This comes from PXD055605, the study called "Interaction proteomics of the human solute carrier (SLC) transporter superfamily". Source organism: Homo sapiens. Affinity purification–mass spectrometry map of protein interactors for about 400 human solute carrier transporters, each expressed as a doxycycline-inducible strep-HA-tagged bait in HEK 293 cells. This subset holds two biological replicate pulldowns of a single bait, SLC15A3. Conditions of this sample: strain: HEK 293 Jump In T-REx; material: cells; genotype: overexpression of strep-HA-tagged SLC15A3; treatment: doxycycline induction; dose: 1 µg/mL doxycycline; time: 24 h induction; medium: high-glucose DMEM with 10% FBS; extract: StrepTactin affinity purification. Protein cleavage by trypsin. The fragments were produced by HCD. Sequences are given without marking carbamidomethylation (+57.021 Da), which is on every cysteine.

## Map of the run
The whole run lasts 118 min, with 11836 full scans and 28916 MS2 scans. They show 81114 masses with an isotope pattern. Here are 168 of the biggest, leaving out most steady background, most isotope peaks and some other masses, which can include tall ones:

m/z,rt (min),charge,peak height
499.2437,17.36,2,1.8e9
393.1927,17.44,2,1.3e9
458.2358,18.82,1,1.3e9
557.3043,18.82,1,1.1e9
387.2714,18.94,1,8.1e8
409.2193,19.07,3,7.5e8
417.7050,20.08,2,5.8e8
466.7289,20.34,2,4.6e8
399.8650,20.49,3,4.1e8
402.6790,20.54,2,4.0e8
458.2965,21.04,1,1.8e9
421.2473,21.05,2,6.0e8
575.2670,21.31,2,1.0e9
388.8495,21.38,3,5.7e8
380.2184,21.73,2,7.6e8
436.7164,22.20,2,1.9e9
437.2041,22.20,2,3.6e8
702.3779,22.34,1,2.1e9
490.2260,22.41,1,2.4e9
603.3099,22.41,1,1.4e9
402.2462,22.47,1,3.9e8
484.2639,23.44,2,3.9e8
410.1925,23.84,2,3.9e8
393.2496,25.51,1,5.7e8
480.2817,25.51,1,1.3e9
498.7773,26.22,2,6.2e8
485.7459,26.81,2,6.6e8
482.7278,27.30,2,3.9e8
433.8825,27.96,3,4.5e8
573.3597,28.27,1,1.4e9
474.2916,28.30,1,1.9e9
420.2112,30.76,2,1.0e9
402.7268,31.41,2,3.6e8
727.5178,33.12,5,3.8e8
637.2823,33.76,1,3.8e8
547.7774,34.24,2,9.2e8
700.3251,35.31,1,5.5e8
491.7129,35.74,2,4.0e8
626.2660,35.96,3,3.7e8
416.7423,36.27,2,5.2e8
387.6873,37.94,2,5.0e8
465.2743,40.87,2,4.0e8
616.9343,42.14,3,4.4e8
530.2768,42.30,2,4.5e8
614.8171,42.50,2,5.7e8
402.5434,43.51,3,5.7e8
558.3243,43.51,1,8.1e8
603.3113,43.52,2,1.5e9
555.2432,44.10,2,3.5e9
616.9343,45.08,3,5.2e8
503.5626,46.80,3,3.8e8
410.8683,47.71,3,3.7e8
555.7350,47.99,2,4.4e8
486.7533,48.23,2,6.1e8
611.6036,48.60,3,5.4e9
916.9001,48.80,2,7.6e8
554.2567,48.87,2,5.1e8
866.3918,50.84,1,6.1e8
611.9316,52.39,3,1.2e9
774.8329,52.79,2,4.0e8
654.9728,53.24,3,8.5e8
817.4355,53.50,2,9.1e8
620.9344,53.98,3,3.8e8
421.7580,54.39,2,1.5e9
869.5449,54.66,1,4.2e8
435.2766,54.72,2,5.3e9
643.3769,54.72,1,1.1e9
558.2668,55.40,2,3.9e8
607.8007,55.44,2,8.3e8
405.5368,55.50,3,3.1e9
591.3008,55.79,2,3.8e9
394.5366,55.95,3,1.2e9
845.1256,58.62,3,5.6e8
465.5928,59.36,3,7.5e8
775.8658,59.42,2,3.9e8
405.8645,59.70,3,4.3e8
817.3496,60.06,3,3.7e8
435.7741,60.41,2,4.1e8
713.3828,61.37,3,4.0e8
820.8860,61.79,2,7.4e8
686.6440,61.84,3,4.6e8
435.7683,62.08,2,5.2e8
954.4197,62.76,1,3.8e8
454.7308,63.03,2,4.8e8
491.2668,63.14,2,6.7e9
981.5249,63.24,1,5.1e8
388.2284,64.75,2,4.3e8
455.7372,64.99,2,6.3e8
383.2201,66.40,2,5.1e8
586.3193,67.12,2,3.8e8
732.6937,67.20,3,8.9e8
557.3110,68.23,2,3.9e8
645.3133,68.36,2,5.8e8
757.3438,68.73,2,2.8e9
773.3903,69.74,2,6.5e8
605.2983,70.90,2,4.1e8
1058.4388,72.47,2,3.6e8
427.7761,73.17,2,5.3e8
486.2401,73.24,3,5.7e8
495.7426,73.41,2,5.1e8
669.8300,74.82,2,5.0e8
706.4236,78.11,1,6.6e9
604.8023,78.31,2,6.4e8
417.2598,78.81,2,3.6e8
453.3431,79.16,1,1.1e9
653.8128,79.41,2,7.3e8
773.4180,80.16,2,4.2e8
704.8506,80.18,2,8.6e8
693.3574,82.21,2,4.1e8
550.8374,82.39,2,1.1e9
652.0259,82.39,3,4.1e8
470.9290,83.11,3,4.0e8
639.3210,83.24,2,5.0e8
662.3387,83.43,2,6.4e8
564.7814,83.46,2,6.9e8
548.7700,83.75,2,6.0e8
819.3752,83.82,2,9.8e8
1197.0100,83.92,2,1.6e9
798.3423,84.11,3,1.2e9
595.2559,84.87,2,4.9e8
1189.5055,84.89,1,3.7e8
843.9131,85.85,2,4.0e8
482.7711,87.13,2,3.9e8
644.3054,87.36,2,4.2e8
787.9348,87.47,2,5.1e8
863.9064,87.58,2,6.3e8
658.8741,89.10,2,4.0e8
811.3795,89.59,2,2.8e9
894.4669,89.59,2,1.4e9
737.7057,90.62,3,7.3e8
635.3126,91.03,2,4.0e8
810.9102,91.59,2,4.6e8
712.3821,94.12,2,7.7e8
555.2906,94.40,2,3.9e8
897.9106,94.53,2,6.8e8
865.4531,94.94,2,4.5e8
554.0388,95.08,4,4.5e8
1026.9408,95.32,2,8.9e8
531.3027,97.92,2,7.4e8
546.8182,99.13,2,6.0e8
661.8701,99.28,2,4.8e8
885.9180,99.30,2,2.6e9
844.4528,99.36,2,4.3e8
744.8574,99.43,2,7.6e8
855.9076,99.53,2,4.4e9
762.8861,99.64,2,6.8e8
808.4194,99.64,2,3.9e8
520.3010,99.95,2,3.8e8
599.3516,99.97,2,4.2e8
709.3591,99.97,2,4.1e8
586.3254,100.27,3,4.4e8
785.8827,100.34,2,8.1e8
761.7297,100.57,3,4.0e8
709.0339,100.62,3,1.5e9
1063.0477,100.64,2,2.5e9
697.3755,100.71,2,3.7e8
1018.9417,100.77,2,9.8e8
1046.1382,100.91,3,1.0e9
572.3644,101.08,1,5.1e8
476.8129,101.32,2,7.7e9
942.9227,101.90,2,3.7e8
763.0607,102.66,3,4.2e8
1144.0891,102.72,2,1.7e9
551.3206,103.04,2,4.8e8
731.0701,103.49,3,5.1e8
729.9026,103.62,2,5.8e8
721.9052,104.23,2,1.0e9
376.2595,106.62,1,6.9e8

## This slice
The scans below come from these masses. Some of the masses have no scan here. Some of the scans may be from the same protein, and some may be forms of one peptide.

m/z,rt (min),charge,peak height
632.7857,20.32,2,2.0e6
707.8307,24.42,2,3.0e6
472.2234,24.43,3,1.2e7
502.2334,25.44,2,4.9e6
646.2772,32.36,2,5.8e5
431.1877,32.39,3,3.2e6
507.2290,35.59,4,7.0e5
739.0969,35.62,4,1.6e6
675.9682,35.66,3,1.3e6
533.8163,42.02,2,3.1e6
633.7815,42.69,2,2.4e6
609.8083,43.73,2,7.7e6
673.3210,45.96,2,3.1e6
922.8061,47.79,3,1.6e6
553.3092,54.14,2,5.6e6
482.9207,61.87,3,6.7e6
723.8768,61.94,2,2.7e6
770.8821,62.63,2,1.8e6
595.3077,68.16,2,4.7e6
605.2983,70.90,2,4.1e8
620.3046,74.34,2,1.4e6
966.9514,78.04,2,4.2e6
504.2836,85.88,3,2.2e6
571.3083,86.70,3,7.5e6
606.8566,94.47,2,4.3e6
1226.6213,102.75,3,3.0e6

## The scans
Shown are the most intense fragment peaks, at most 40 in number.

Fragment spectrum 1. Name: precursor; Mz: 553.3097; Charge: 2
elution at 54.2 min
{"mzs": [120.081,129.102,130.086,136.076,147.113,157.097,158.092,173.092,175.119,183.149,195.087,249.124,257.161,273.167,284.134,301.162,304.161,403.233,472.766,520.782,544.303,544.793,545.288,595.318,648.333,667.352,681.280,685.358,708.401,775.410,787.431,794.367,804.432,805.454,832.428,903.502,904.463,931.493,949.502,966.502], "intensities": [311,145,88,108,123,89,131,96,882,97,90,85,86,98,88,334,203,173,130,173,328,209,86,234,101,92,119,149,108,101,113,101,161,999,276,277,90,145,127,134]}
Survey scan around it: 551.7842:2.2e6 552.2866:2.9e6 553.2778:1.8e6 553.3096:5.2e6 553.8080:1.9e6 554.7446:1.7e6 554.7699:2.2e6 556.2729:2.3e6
Sequence: GSRPLSSFVR
Chance of being right: 99%
Competing matches: none
Matched peaks:
- 175.119: y1
- 595.318: y5
- 708.401: y6
- 805.454: y7
- 403.233: y7^2+
- 301.162: b3
- 685.358: b7
- 832.428: b8
- 931.493: b9
- 158.092: y1-NH3
- 257.161: y2-NH3
- 472.766: y8-NH3^2+
- 284.134: b3-NH3
- 667.352: b7-H2O
- 273.167: a3
- 804.432: a8
- 903.502: a9
- 544.303: precursor-H2O^2+
- 544.793: precursor-NH3^2+
- 120.081: immonium F

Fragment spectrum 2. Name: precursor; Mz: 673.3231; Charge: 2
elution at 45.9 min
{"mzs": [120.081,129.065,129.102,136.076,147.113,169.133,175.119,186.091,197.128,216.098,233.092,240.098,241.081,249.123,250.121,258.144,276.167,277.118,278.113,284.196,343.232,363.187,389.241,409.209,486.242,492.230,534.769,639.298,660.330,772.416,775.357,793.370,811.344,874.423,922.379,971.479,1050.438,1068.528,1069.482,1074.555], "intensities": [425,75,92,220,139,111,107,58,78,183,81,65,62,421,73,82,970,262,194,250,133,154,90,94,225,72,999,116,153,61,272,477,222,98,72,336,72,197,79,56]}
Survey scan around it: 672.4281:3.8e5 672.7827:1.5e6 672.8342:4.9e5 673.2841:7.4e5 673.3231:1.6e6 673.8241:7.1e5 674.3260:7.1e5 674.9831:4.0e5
Sequence: YNPPVDATPDTR
Chance of being right: 99%
Competing matches: none
Matched peaks:
- 175.119: y1
- 276.167: y2
- 660.330: y6
- 775.357: y7
- 874.423: y8
- 971.479: y9
- 486.242: y9^2+
- 1068.528: y10
- 534.769: y10^2+
- 278.113: b2
- 250.121: a2
- 169.133: int. PV-CO
- 197.128: int. PV
- 409.209: int. PPVD
- 136.076: immonium Y
Probably co-isolated: FEEQGDFESEK/2 at m/z 672.78, with y1 147.113, b2 277.118, y3 363.187, y4 492.230, y5 639.298, y7 811.344

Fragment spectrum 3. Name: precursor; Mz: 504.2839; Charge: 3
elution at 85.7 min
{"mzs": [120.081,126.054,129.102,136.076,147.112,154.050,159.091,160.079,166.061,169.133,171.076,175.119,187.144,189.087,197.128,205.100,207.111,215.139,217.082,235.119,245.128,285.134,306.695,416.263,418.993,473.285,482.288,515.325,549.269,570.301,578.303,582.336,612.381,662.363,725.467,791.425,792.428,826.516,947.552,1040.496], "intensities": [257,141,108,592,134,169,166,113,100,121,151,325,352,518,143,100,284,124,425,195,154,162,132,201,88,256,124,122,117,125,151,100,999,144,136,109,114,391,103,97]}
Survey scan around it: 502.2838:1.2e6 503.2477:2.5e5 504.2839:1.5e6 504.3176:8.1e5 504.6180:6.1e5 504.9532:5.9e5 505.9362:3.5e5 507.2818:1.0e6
Sequence: SEIAFHTIPVIQR
Chance of being right: 99%
Competing matches: none
Matched peaks:
- 175.119: y1
- 416.263: y3
- 515.325: y4
- 612.381: y5
- 306.695: y5^2+
- 725.467: y6
- 826.516: y7
- 482.288: y8^2+
- 217.082: b2
- 473.285: y8-H2O^2+
- 582.336: y10-H2O^2+
- 189.087: a2
- 169.133: int. PV-CO
- 187.144: int. TI-CO
- 197.128: int. PV
- 215.139: int. TI
- 285.134: int. FH
- 120.081: immonium F

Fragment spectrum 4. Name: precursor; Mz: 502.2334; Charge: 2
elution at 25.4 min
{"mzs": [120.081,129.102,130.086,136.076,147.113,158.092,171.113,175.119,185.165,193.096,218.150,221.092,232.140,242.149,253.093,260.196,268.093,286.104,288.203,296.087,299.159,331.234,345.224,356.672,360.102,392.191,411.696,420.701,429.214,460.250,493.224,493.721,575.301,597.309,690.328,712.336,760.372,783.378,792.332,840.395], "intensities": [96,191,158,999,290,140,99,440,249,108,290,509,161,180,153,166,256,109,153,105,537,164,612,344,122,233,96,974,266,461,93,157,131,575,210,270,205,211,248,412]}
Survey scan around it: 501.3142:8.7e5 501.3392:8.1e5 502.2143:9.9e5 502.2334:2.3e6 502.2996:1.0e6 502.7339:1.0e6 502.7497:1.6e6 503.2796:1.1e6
Sequence: YGADHDLGR
Chance of being right: 99%
Competing matches: none
Matched peaks:
- 175.119: y1
- 232.140: y2
- 345.224: y3
- 460.250: y4
- 597.309: y5
- 299.159: y5^2+
- 712.336: y6
- 356.672: y6^2+
- 783.378: y7
- 392.191: y7^2+
- 840.395: y8
- 420.701: y8^2+
- 221.092: b2
- 158.092: y1-NH3
- 411.696: y8-H2O^2+
- 193.096: a2
- 493.224: precursor-H2O^2+
- 493.721: precursor-NH3^2+
- 171.113: int. LG
- 253.093: int. DH
- 136.076: immonium Y

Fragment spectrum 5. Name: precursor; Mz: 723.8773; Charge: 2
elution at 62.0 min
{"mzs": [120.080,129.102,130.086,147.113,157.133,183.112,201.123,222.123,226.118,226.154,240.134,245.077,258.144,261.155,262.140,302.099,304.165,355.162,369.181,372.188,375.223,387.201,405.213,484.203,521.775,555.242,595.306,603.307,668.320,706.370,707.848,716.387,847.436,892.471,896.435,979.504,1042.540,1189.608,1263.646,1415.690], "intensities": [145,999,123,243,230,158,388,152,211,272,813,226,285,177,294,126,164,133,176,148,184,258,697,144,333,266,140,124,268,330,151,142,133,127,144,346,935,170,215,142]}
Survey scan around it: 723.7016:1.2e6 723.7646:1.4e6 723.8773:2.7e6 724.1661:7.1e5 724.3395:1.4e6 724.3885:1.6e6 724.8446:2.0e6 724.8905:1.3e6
Sequence: EKFPQEEAIIDK
Chance of being right: 90%
Competing matches: none
Matched peaks:
- 147.113: y1
- 262.140: y2
- 375.223: y3
- 1042.540: y9
- 521.775: y9^2+
- 1189.608: y10
- 595.306: y10^2+
- 258.144: b2
- 405.213: b3
- 129.102: y1-H2O
- 130.086: y1-NH3
- 240.134: b2-H2O
- 387.201: b3-H2O
- 226.118: int. PQ
- 355.162: int. PQE
- 484.203: int. PQEE
- 555.242: int. PQEEA
- 668.320: int. PQEEAI
- 120.080: immonium F

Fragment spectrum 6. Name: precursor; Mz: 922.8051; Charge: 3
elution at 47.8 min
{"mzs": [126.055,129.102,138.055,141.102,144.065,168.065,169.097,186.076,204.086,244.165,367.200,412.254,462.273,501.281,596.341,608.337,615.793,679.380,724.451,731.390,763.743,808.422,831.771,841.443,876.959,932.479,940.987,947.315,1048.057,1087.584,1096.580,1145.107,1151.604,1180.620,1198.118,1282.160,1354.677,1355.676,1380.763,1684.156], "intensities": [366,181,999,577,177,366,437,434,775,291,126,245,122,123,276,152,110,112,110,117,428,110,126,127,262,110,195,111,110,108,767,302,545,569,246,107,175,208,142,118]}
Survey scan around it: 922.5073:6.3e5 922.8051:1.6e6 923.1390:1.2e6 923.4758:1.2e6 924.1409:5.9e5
Sequence: APPTLQAETATKPQATSAPSPAPK and O-linked sugar of composition HexNAc2 (+406.159 Da), position not fixed by the fragments
Chance of being right: 90%
Competing matches: none
Matched peaks:
- 244.165: y2
- 412.254: y4
- 596.341: y6
- 1151.604: y12
- 1380.763: y14
- 841.443: y17^2+
- 876.959: y18^2+
- 940.987: y19^2+
- 1048.057: y21^2+
- 1096.580: y22^2+
- 731.390: y22^3+
- 1145.107: y23^2+
- 763.743: y23^3+
- 169.097: b2
- 367.200: b4
- 608.337: b6
- 679.380: b7
- 808.422: b8
- 129.102: y1-H2O
- 932.479: y19-NH3^2+
- 1087.584: y22-H2O^2+
- 462.273: b5-H2O
- 141.102: a2
- 138.055: ox HexNAc fragment
- 144.065: ox HexNAc fragment
- 168.065: ox HexNAc-2H2O
- 186.076: ox HexNAc-H2O
- 204.086: ox HexNAc
- 1180.620: Y0^2+
- 1282.160: Y1^2+

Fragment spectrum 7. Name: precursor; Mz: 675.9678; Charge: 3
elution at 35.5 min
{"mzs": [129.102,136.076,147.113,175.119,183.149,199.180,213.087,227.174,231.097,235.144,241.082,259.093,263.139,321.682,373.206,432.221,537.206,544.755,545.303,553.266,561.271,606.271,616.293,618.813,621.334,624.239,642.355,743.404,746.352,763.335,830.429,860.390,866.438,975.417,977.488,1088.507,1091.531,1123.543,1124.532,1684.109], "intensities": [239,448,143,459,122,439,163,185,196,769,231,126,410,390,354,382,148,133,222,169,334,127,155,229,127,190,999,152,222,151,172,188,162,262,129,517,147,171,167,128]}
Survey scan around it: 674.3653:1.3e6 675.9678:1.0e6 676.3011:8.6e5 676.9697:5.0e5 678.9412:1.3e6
Sequence: EEELCHHSSSSTPLAADR
Chance of being right: 99%
Competing matches: none
Matched peaks:
- 175.119: y1
- 432.221: y4
- 545.303: y5
- 642.355: y6
- 321.682: y6^2+
- 743.404: y7
- 830.429: y8
- 1091.531: y11
- 259.093: b2
- 241.082: b2-H2O
- 231.097: a2

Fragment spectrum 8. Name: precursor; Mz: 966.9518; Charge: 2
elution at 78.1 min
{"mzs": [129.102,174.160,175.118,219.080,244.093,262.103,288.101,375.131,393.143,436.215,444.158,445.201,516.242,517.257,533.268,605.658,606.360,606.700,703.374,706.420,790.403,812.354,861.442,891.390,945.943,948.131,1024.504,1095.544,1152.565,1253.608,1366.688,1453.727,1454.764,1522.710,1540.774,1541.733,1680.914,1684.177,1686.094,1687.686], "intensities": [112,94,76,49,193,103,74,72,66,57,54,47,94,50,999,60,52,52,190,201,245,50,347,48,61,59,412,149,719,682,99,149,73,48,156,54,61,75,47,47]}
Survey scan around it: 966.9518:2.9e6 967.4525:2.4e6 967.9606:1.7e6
Sequence: SSSMSSLTGAYASGIPSSSR
Chance of being right: 99%
Competing matches: none
Matched peaks:
- 175.118: y1
- 436.215: y4
- 533.268: y5
- 703.374: y7
- 790.403: y8
- 861.442: y9
- 1024.504: y10
- 1095.544: y11
- 1152.565: y12
- 1253.608: y13
- 1366.688: y14
- 1453.727: y15
- 262.103: b3
- 393.143: b4
- 516.242: y5-NH3
- 244.093: b3-H2O
- 375.131: b4-H2O
- 891.390: b10-H2O
- 219.080: int. SM

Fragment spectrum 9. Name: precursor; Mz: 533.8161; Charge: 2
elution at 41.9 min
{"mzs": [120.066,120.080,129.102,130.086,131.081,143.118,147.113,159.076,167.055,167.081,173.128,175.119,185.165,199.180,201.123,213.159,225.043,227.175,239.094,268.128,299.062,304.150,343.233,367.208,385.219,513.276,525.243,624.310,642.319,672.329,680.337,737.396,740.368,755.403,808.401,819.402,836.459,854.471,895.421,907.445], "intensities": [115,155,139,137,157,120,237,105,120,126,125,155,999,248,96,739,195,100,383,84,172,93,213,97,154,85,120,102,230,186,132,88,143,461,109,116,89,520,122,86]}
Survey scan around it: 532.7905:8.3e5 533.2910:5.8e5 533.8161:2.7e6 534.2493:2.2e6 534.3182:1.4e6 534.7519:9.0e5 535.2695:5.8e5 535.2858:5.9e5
Sequence: VLVLEQHTK
Chance of being right: 99%
Competing matches: none
Matched peaks:
- 147.113: y1
- 385.219: y3
- 513.276: y4
- 642.319: y5
- 755.403: y6
- 854.471: y7
- 213.159: b2
- 129.102: y1-H2O
- 130.086: y1-NH3
- 367.208: y3-H2O
- 624.310: y5-H2O
- 737.396: y6-H2O
- 836.459: y7-H2O
- 185.165: a2

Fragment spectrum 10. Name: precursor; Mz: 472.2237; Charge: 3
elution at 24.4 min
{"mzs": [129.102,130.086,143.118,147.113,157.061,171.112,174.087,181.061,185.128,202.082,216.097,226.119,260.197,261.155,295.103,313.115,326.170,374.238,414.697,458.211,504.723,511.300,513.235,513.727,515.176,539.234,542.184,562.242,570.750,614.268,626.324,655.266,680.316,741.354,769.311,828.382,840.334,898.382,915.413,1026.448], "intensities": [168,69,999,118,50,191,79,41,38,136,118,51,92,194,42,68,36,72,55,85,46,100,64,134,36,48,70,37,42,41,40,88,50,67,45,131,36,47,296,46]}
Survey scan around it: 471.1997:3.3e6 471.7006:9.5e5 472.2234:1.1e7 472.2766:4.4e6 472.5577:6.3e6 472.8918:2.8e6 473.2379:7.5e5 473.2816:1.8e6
Sequence: GLNSQSSDDHLNK
Chance of being right: 99%
Competing matches: none
Matched peaks:
- 147.113: y1
- 261.155: y2
- 374.238: y3
- 511.300: y4
- 626.324: y5
- 741.354: y6
- 828.382: y7
- 414.697: y7^2+
- 915.413: y8
- 458.211: y8^2+
- 171.112: b2
- 129.102: y1-H2O
- 130.086: y1-NH3
- 898.382: y8-NH3
- 1026.448: y9-NH3
- 513.235: y9-H2O^2+
- 513.727: y9-NH3^2+
- 614.268: y11-NH3^2+
- 143.118: a2
- 174.087: int. NS-CO
- 202.082: int. NS
- 216.097: int. SQ

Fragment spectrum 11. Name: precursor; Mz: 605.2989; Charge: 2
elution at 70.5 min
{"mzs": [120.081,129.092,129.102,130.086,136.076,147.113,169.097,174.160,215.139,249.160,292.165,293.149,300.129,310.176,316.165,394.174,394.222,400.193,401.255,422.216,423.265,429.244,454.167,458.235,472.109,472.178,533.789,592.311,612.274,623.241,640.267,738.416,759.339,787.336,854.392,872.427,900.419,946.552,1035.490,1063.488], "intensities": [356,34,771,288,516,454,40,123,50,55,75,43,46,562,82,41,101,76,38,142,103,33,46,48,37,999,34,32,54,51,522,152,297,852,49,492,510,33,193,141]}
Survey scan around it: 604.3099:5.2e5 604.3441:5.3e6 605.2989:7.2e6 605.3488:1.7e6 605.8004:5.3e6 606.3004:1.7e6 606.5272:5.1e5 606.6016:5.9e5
Sequence: no reliable match

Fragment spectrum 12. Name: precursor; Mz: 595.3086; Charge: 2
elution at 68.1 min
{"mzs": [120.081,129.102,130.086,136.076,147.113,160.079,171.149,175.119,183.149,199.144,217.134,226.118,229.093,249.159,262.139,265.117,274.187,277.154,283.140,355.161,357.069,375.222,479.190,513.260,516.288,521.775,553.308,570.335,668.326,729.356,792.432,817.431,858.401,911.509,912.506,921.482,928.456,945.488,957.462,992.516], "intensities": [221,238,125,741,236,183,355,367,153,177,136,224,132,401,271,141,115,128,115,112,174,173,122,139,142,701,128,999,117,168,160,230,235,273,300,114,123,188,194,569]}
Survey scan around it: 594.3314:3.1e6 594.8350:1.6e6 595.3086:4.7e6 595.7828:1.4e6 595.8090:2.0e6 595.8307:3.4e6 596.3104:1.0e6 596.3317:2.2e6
Against scan 5, the neutral mass is about 257.14 Da lighter. The peaks in common include scan 5's y1, y2, y3 and y9^2+.
Sequence: FPQEEAIIDK
Chance of being right: 99%
Competing matches: none
Matched peaks:
- 147.113: y1
- 262.139: y2
- 375.222: y3
- 817.431: y7
- 945.488: y8
- 521.775: y9^2+
- 129.102: y1-H2O
- 130.086: y1-NH3
- 928.456: y8-NH3
- 513.260: y9-NH3^2+
- 217.134: a2
- 355.161: int. PQE
- 668.326: int. PQEEAI
- 120.081: immonium F
Probably co-isolated: VVAEYLNGAVR/2 at m/z 595.83, with y1 175.119, b2 199.144, y2 274.187, y5 516.288, y7 792.432, y8 921.482, y9 992.516

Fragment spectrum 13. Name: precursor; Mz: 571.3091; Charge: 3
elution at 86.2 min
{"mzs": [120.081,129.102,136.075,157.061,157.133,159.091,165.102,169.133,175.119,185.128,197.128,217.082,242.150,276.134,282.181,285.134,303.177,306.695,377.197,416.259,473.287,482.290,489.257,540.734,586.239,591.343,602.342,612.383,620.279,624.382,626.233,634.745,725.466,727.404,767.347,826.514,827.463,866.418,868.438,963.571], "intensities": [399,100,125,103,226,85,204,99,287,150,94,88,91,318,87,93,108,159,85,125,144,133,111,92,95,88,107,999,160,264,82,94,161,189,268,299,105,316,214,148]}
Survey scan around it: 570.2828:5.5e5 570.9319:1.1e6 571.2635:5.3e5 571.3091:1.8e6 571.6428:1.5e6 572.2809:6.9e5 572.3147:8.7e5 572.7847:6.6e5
Compared with scan 3, this peptide measures about 201.08 Da heavier. Recurring here: that scan's y1, y3, y5, y5^2+, y6, y7 and y8^2+.
Sequence: GGSSEIAFHTIPVIQR
Chance of being right: 99%
Competing matches: none
Matched peaks:
- 175.119: y1
- 303.177: y2
- 416.259: y3
- 612.383: y5
- 306.695: y5^2+
- 725.466: y6
- 826.514: y7
- 963.571: y8
- 482.290: y8^2+
- 591.343: y10^2+
- 473.287: y8-H2O^2+
- 157.133: int. IA-CO
- 169.133: int. PV-CO
- 185.128: int. IA
- 197.128: int. PV
- 217.082: int. SE
- 242.150: int. IQ
- 285.134: int. FH
- 120.081: immonium F

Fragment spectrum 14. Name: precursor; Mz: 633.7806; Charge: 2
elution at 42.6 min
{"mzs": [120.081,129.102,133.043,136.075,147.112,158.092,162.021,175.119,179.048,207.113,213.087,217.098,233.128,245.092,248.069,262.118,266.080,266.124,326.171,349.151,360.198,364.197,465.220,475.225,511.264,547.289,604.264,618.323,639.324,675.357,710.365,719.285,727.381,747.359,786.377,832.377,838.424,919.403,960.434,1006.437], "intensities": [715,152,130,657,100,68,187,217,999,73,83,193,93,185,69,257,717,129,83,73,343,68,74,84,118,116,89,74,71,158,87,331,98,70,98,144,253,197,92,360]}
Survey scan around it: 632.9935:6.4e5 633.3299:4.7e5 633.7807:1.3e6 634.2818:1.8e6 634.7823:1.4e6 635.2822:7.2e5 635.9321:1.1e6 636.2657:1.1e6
Sequence: YPIHQAQYSC
Chance of being right: 99%
Competing matches: none
Matched peaks:
- 179.048: y1
- 266.080: y2
- 1006.437: y8
- 511.264: b4
- 639.324: b5
- 710.365: b6
- 838.424: b7
- 248.069: y2-H2O
- 233.128: a2
- 266.124: int. HQ
- 465.220: int. HQAQ
- 675.357: int. PIHQAQ
- 133.043: immonium C(cam)
- 136.075: immonium Y

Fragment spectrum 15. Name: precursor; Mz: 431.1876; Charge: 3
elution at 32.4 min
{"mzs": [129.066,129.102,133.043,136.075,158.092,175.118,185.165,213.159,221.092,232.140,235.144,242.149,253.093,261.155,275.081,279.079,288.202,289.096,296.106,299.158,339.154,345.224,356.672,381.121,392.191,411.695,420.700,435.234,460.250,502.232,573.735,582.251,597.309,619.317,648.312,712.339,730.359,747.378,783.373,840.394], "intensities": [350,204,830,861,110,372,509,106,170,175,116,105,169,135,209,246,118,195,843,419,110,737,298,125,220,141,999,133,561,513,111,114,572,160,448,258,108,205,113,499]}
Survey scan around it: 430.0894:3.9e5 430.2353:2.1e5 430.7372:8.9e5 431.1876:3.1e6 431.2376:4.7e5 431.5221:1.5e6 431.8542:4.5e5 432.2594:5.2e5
Compared with scan 4, this peptide measures about 288.09 Da heavier. The peaks in common include that scan's y5, y5^2+, y6, y6^2+, y7, y7^2+, y8 and y8^2+.
Sequence: GACYGADHDLGR
Chance of being right: 99%
Competing matches: none
Matched peaks:
- 175.118: y1
- 232.140: y2
- 345.224: y3
- 460.250: y4
- 597.309: y5
- 299.158: y5^2+
- 712.339: y6
- 356.672: y6^2+
- 783.373: y7
- 392.191: y7^2+
- 840.394: y8
- 420.700: y8^2+
- 502.232: y9^2+
- 582.251: y10^2+
- 129.066: b2
- 289.096: b3
- 158.092: y1-NH3
- 411.695: y8-H2O^2+
- 573.735: y10-NH3^2+
- 221.092: int. YG
- 253.093: int. DH
- 381.121: int. CYG
- 133.043: immonium C(cam)
- 136.075: immonium Y

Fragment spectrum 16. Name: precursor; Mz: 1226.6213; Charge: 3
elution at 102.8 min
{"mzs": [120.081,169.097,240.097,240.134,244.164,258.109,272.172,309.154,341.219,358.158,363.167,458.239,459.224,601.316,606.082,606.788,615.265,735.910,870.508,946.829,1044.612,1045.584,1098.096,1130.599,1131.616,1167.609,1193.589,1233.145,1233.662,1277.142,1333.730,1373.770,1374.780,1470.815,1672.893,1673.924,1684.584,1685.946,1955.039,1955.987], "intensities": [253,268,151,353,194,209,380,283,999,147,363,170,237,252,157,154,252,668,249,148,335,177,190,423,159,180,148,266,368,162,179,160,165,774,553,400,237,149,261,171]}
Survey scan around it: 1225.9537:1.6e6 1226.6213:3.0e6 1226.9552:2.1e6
Sequence: QSFLFGTQNTSPSSPAAPAASSAPPMFKPIFTAPPK with an M+2 precursor
Chance of being right: 50%
Competing matches: QSFLFGTQN(+0.98)TSPSSPAAPAASSAPPMFKPIFTAPPK with an M+1 precursor (5%)
Matched peaks, taking the likeliest candidate:
- 244.164: y2
- 341.219: y3
- 870.508: y8
- 1373.770: y12
- 1470.815: y13
- 735.910: y13^2+
- 1955.039: y19
- 1233.145: y25^2+
- 363.167: b3
- 458.239: b4-H2O
- 459.224: b4-NH3
- 169.097: int. PA
- 240.134: int. PAA
- 601.316: int. PPMFK
- 120.081: immonium F
- 1374.780: y12 M+1

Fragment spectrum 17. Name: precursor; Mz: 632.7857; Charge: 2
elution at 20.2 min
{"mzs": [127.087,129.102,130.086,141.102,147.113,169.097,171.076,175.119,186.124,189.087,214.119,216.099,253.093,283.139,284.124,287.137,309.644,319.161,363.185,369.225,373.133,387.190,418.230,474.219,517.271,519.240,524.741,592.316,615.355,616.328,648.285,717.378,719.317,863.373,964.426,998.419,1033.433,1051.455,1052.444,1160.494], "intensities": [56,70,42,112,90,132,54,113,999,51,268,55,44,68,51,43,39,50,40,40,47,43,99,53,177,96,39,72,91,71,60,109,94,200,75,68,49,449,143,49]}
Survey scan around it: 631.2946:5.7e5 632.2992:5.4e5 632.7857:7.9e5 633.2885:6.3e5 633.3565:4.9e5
Sequence: NVSTGSAENEEK
Chance of being right: 99%
Competing matches: none
Matched peaks:
- 147.113: y1
- 519.240: y4
- 648.285: y5
- 719.317: y6
- 863.373: y8
- 964.426: y9
- 1051.455: y10
- 214.119: b2
- 129.102: y1-H2O
- 130.086: y1-NH3
- 387.190: y3-H2O
- 283.139: b3-H2O
- 284.124: b3-NH3
- 186.124: a2
- 171.076: int. ST-H2O
- 189.087: int. ST
- 216.099: int. GSA
- 373.133: int. ENE

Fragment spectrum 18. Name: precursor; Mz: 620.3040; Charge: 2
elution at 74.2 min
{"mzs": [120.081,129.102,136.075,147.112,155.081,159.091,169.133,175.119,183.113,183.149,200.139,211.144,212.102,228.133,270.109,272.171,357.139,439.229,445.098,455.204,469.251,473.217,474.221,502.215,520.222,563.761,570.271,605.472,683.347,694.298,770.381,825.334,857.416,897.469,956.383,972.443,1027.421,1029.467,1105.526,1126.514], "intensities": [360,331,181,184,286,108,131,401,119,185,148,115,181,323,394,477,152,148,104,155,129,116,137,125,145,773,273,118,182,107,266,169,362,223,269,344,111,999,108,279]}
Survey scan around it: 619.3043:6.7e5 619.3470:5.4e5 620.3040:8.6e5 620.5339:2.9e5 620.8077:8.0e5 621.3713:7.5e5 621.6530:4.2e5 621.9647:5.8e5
Sequence: LPGDSSLMTYR
Chance of being right: 99%
Competing matches: none
Matched peaks:
- 175.119: y1
- 439.229: y3
- 570.271: y4
- 683.347: y5
- 770.381: y6
- 857.416: y7
- 972.443: y8
- 1029.467: y9
- 1126.514: y10
- 563.761: y10^2+
- 211.144: b2
- 183.149: a2
- 155.081: int. PG
- 270.109: int. PGD
- 357.139: int. PGDS
- 136.075: immonium Y

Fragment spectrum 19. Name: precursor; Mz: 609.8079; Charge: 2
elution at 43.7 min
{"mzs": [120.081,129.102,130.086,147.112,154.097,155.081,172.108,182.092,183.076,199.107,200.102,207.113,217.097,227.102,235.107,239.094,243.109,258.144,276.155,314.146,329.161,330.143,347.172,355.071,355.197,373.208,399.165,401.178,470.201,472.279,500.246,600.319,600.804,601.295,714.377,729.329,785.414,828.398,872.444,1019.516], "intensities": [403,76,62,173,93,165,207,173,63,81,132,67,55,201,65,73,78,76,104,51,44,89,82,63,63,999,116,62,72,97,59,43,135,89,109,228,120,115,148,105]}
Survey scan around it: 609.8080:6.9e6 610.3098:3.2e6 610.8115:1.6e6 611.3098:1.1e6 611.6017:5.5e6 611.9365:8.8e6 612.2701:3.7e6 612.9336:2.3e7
Sequence: QAFSANQVPEK
Chance of being right: 99%
Competing matches: none
Matched peaks:
- 147.112: y1
- 276.155: y2
- 373.208: y3
- 472.279: y4
- 714.377: y6
- 785.414: y7
- 872.444: y8
- 1019.516: y9
- 200.102: b2
- 347.172: b3
- 129.102: y1-H2O
- 130.086: y1-NH3
- 258.144: y2-H2O
- 355.197: y3-H2O
- 182.092: b2-H2O
- 183.076: b2-NH3
- 329.161: b3-H2O
- 330.143: b3-NH3
- 729.329: b7-H2O
- 828.398: b8-H2O
- 172.108: a2
- 600.804: precursor-H2O^2+
- 601.295: precursor-NH3^2+
- 199.107: int. PE-CO
- 207.113: int. FS-CO
- 217.097: int. FS-H2O
- 227.102: int. PE
- 235.107: int. FS
- 243.109: int. NQ
- 314.146: int. ANQ
- 401.178: int. SANQ
- 120.081: immonium F

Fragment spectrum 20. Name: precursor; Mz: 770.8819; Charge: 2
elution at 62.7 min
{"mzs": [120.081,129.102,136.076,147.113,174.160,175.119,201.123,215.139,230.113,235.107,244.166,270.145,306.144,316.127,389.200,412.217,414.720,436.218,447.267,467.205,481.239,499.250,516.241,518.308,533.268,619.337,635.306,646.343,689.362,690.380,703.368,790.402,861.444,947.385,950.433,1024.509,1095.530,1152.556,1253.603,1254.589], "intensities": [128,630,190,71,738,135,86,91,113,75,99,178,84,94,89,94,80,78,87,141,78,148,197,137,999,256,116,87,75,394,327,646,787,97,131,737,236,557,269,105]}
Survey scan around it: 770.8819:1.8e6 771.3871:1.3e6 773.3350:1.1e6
Against scan 8, the neutral mass is about 392.14 Da lighter. Recurring here: scan 8's y5, y7, y8, y9, y10, y11, y12 and y13.
Sequence: SSLTGAYASGIPSSSR
Chance of being right: 99%
Competing matches: none
Matched peaks:
- 175.119: y1
- 436.218: y4
- 533.268: y5
- 646.343: y6
- 703.368: y7
- 790.402: y8
- 861.444: y9
- 1024.509: y10
- 1095.530: y11
- 1152.556: y12
- 1253.603: y13
- 389.200: b4
- 516.241: y5-NH3
- 270.145: b3-H2O
- 499.250: b6-H2O
- 201.123: int. SL
- 215.139: int. LT
- 230.113: int. TGA
- 235.107: int. AY
- 306.144: int. AYA
- 136.076: immonium Y

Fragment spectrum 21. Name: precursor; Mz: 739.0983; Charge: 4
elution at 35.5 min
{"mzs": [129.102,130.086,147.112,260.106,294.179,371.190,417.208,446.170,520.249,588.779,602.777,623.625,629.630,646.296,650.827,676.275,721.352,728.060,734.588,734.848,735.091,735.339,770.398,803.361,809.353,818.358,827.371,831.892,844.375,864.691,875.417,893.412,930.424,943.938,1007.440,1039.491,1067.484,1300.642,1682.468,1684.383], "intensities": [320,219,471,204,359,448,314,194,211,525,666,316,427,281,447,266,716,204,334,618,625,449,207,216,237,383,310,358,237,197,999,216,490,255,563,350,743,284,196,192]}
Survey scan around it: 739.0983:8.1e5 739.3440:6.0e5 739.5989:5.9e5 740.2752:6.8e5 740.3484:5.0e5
Sequence: IREEELCHHSSSSTPLAADRESQGEK
Chance of being right: 90%
Competing matches: none
Matched peaks:
- 147.112: y1
- 417.208: y7^2+
- 1300.642: y12
- 650.827: y12^2+
- 831.892: y16^2+
- 875.417: y17^2+
- 943.938: y18^2+
- 629.630: y18^3+
- 770.398: b6
- 930.424: b7
- 1067.484: b8
- 602.777: b9^2+
- 646.296: b10^2+
- 827.371: b14^2+
- 893.412: b24^3+
- 129.102: y1-H2O
- 130.086: y1-NH3
- 818.358: b14-H2O^2+
- 1039.491: a8
- 734.588: precursor-H2O^4+
- 734.848: precursor-NH3^4+
- 371.190: int. LAAD

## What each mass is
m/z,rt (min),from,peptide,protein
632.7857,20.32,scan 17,NVSTGSAENEEK,SPAG9
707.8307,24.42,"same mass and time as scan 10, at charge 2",GLNSQSSDDHLNK,POM121 (or a close relative)
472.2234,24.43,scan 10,GLNSQSSDDHLNK,POM121 (or a close relative)
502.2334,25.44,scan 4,YGADHDLGR,RETSAT
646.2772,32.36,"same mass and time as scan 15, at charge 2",GACYGADHDLGR,RETSAT
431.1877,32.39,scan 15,GACYGADHDLGR,RETSAT
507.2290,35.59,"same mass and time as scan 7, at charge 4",EEELCHHSSSSTPLAADR,POM121
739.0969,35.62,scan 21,IREEELCHHSSSSTPLAADRESQGEK,POM121
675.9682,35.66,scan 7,EEELCHHSSSSTPLAADR,POM121
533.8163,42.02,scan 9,VLVLEQHTK,RETSAT
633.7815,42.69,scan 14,YPIHQAQYSC,POM121
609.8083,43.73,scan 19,QAFSANQVPEK,RETSAT
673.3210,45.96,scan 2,YNPPVDATPDTR,DCAF11
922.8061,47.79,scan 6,APPTLQAETATKPQATSAPSPAPK with O-linked sugar of composition HexNAc2 (+406.159 Da); the site is not settled,POM121 (or a close relative)
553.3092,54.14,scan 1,GSRPLSSFVR,POM121
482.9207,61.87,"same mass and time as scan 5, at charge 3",EKFPQEEAIIDK,RETSAT
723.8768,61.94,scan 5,EKFPQEEAIIDK,RETSAT
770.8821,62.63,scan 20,SSLTGAYASGIPSSSR,POM121
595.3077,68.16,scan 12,FPQEEAIIDK,RETSAT
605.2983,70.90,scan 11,unlabelled,-
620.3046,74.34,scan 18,LPGDSSLMTYR,DCAF11
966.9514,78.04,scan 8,SSSMSSLTGAYASGIPSSSR,POM121
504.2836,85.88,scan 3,SEIAFHTIPVIQR,RETSAT
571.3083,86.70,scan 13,GGSSEIAFHTIPVIQR,RETSAT
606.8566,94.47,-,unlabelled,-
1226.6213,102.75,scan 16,QSFLFGTQNTSPSSPAAPAASSAPPMFKPIFTAPPK with an M+2 precursor (uncertain),"POM121, if the peptide is right"

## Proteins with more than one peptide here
- Scans 1, 6, 7, 8, 10, 14, 20 and 21: 8 peptides of Nuclear envelope pore membrane protein POM 121 (POM121, Q96HA1). These scans cover residues 75-84, 232-241, 375-387, 391-410, 455-480 and 678-701 of its 1249 residues. 2 of the peptides could also come from a close relative. Scan 16 may belong here too.
- Scans 2 and 18: 2 peptides of DDB1- and CUL4-associated factor 11 (DCAF11, Q8TEB1). These scans cover residues 91-102 and 422-432 of its 546 residues.
- Scans 3, 4, 5, 9, 12, 13, 15 and 19: 8 peptides of All-trans-retinol 13,14-reductase (RETSAT, Q6NUM9). These scans cover residues 57-67, 93-101, 182-193, 294-309 and 532-543 of its 610 residues.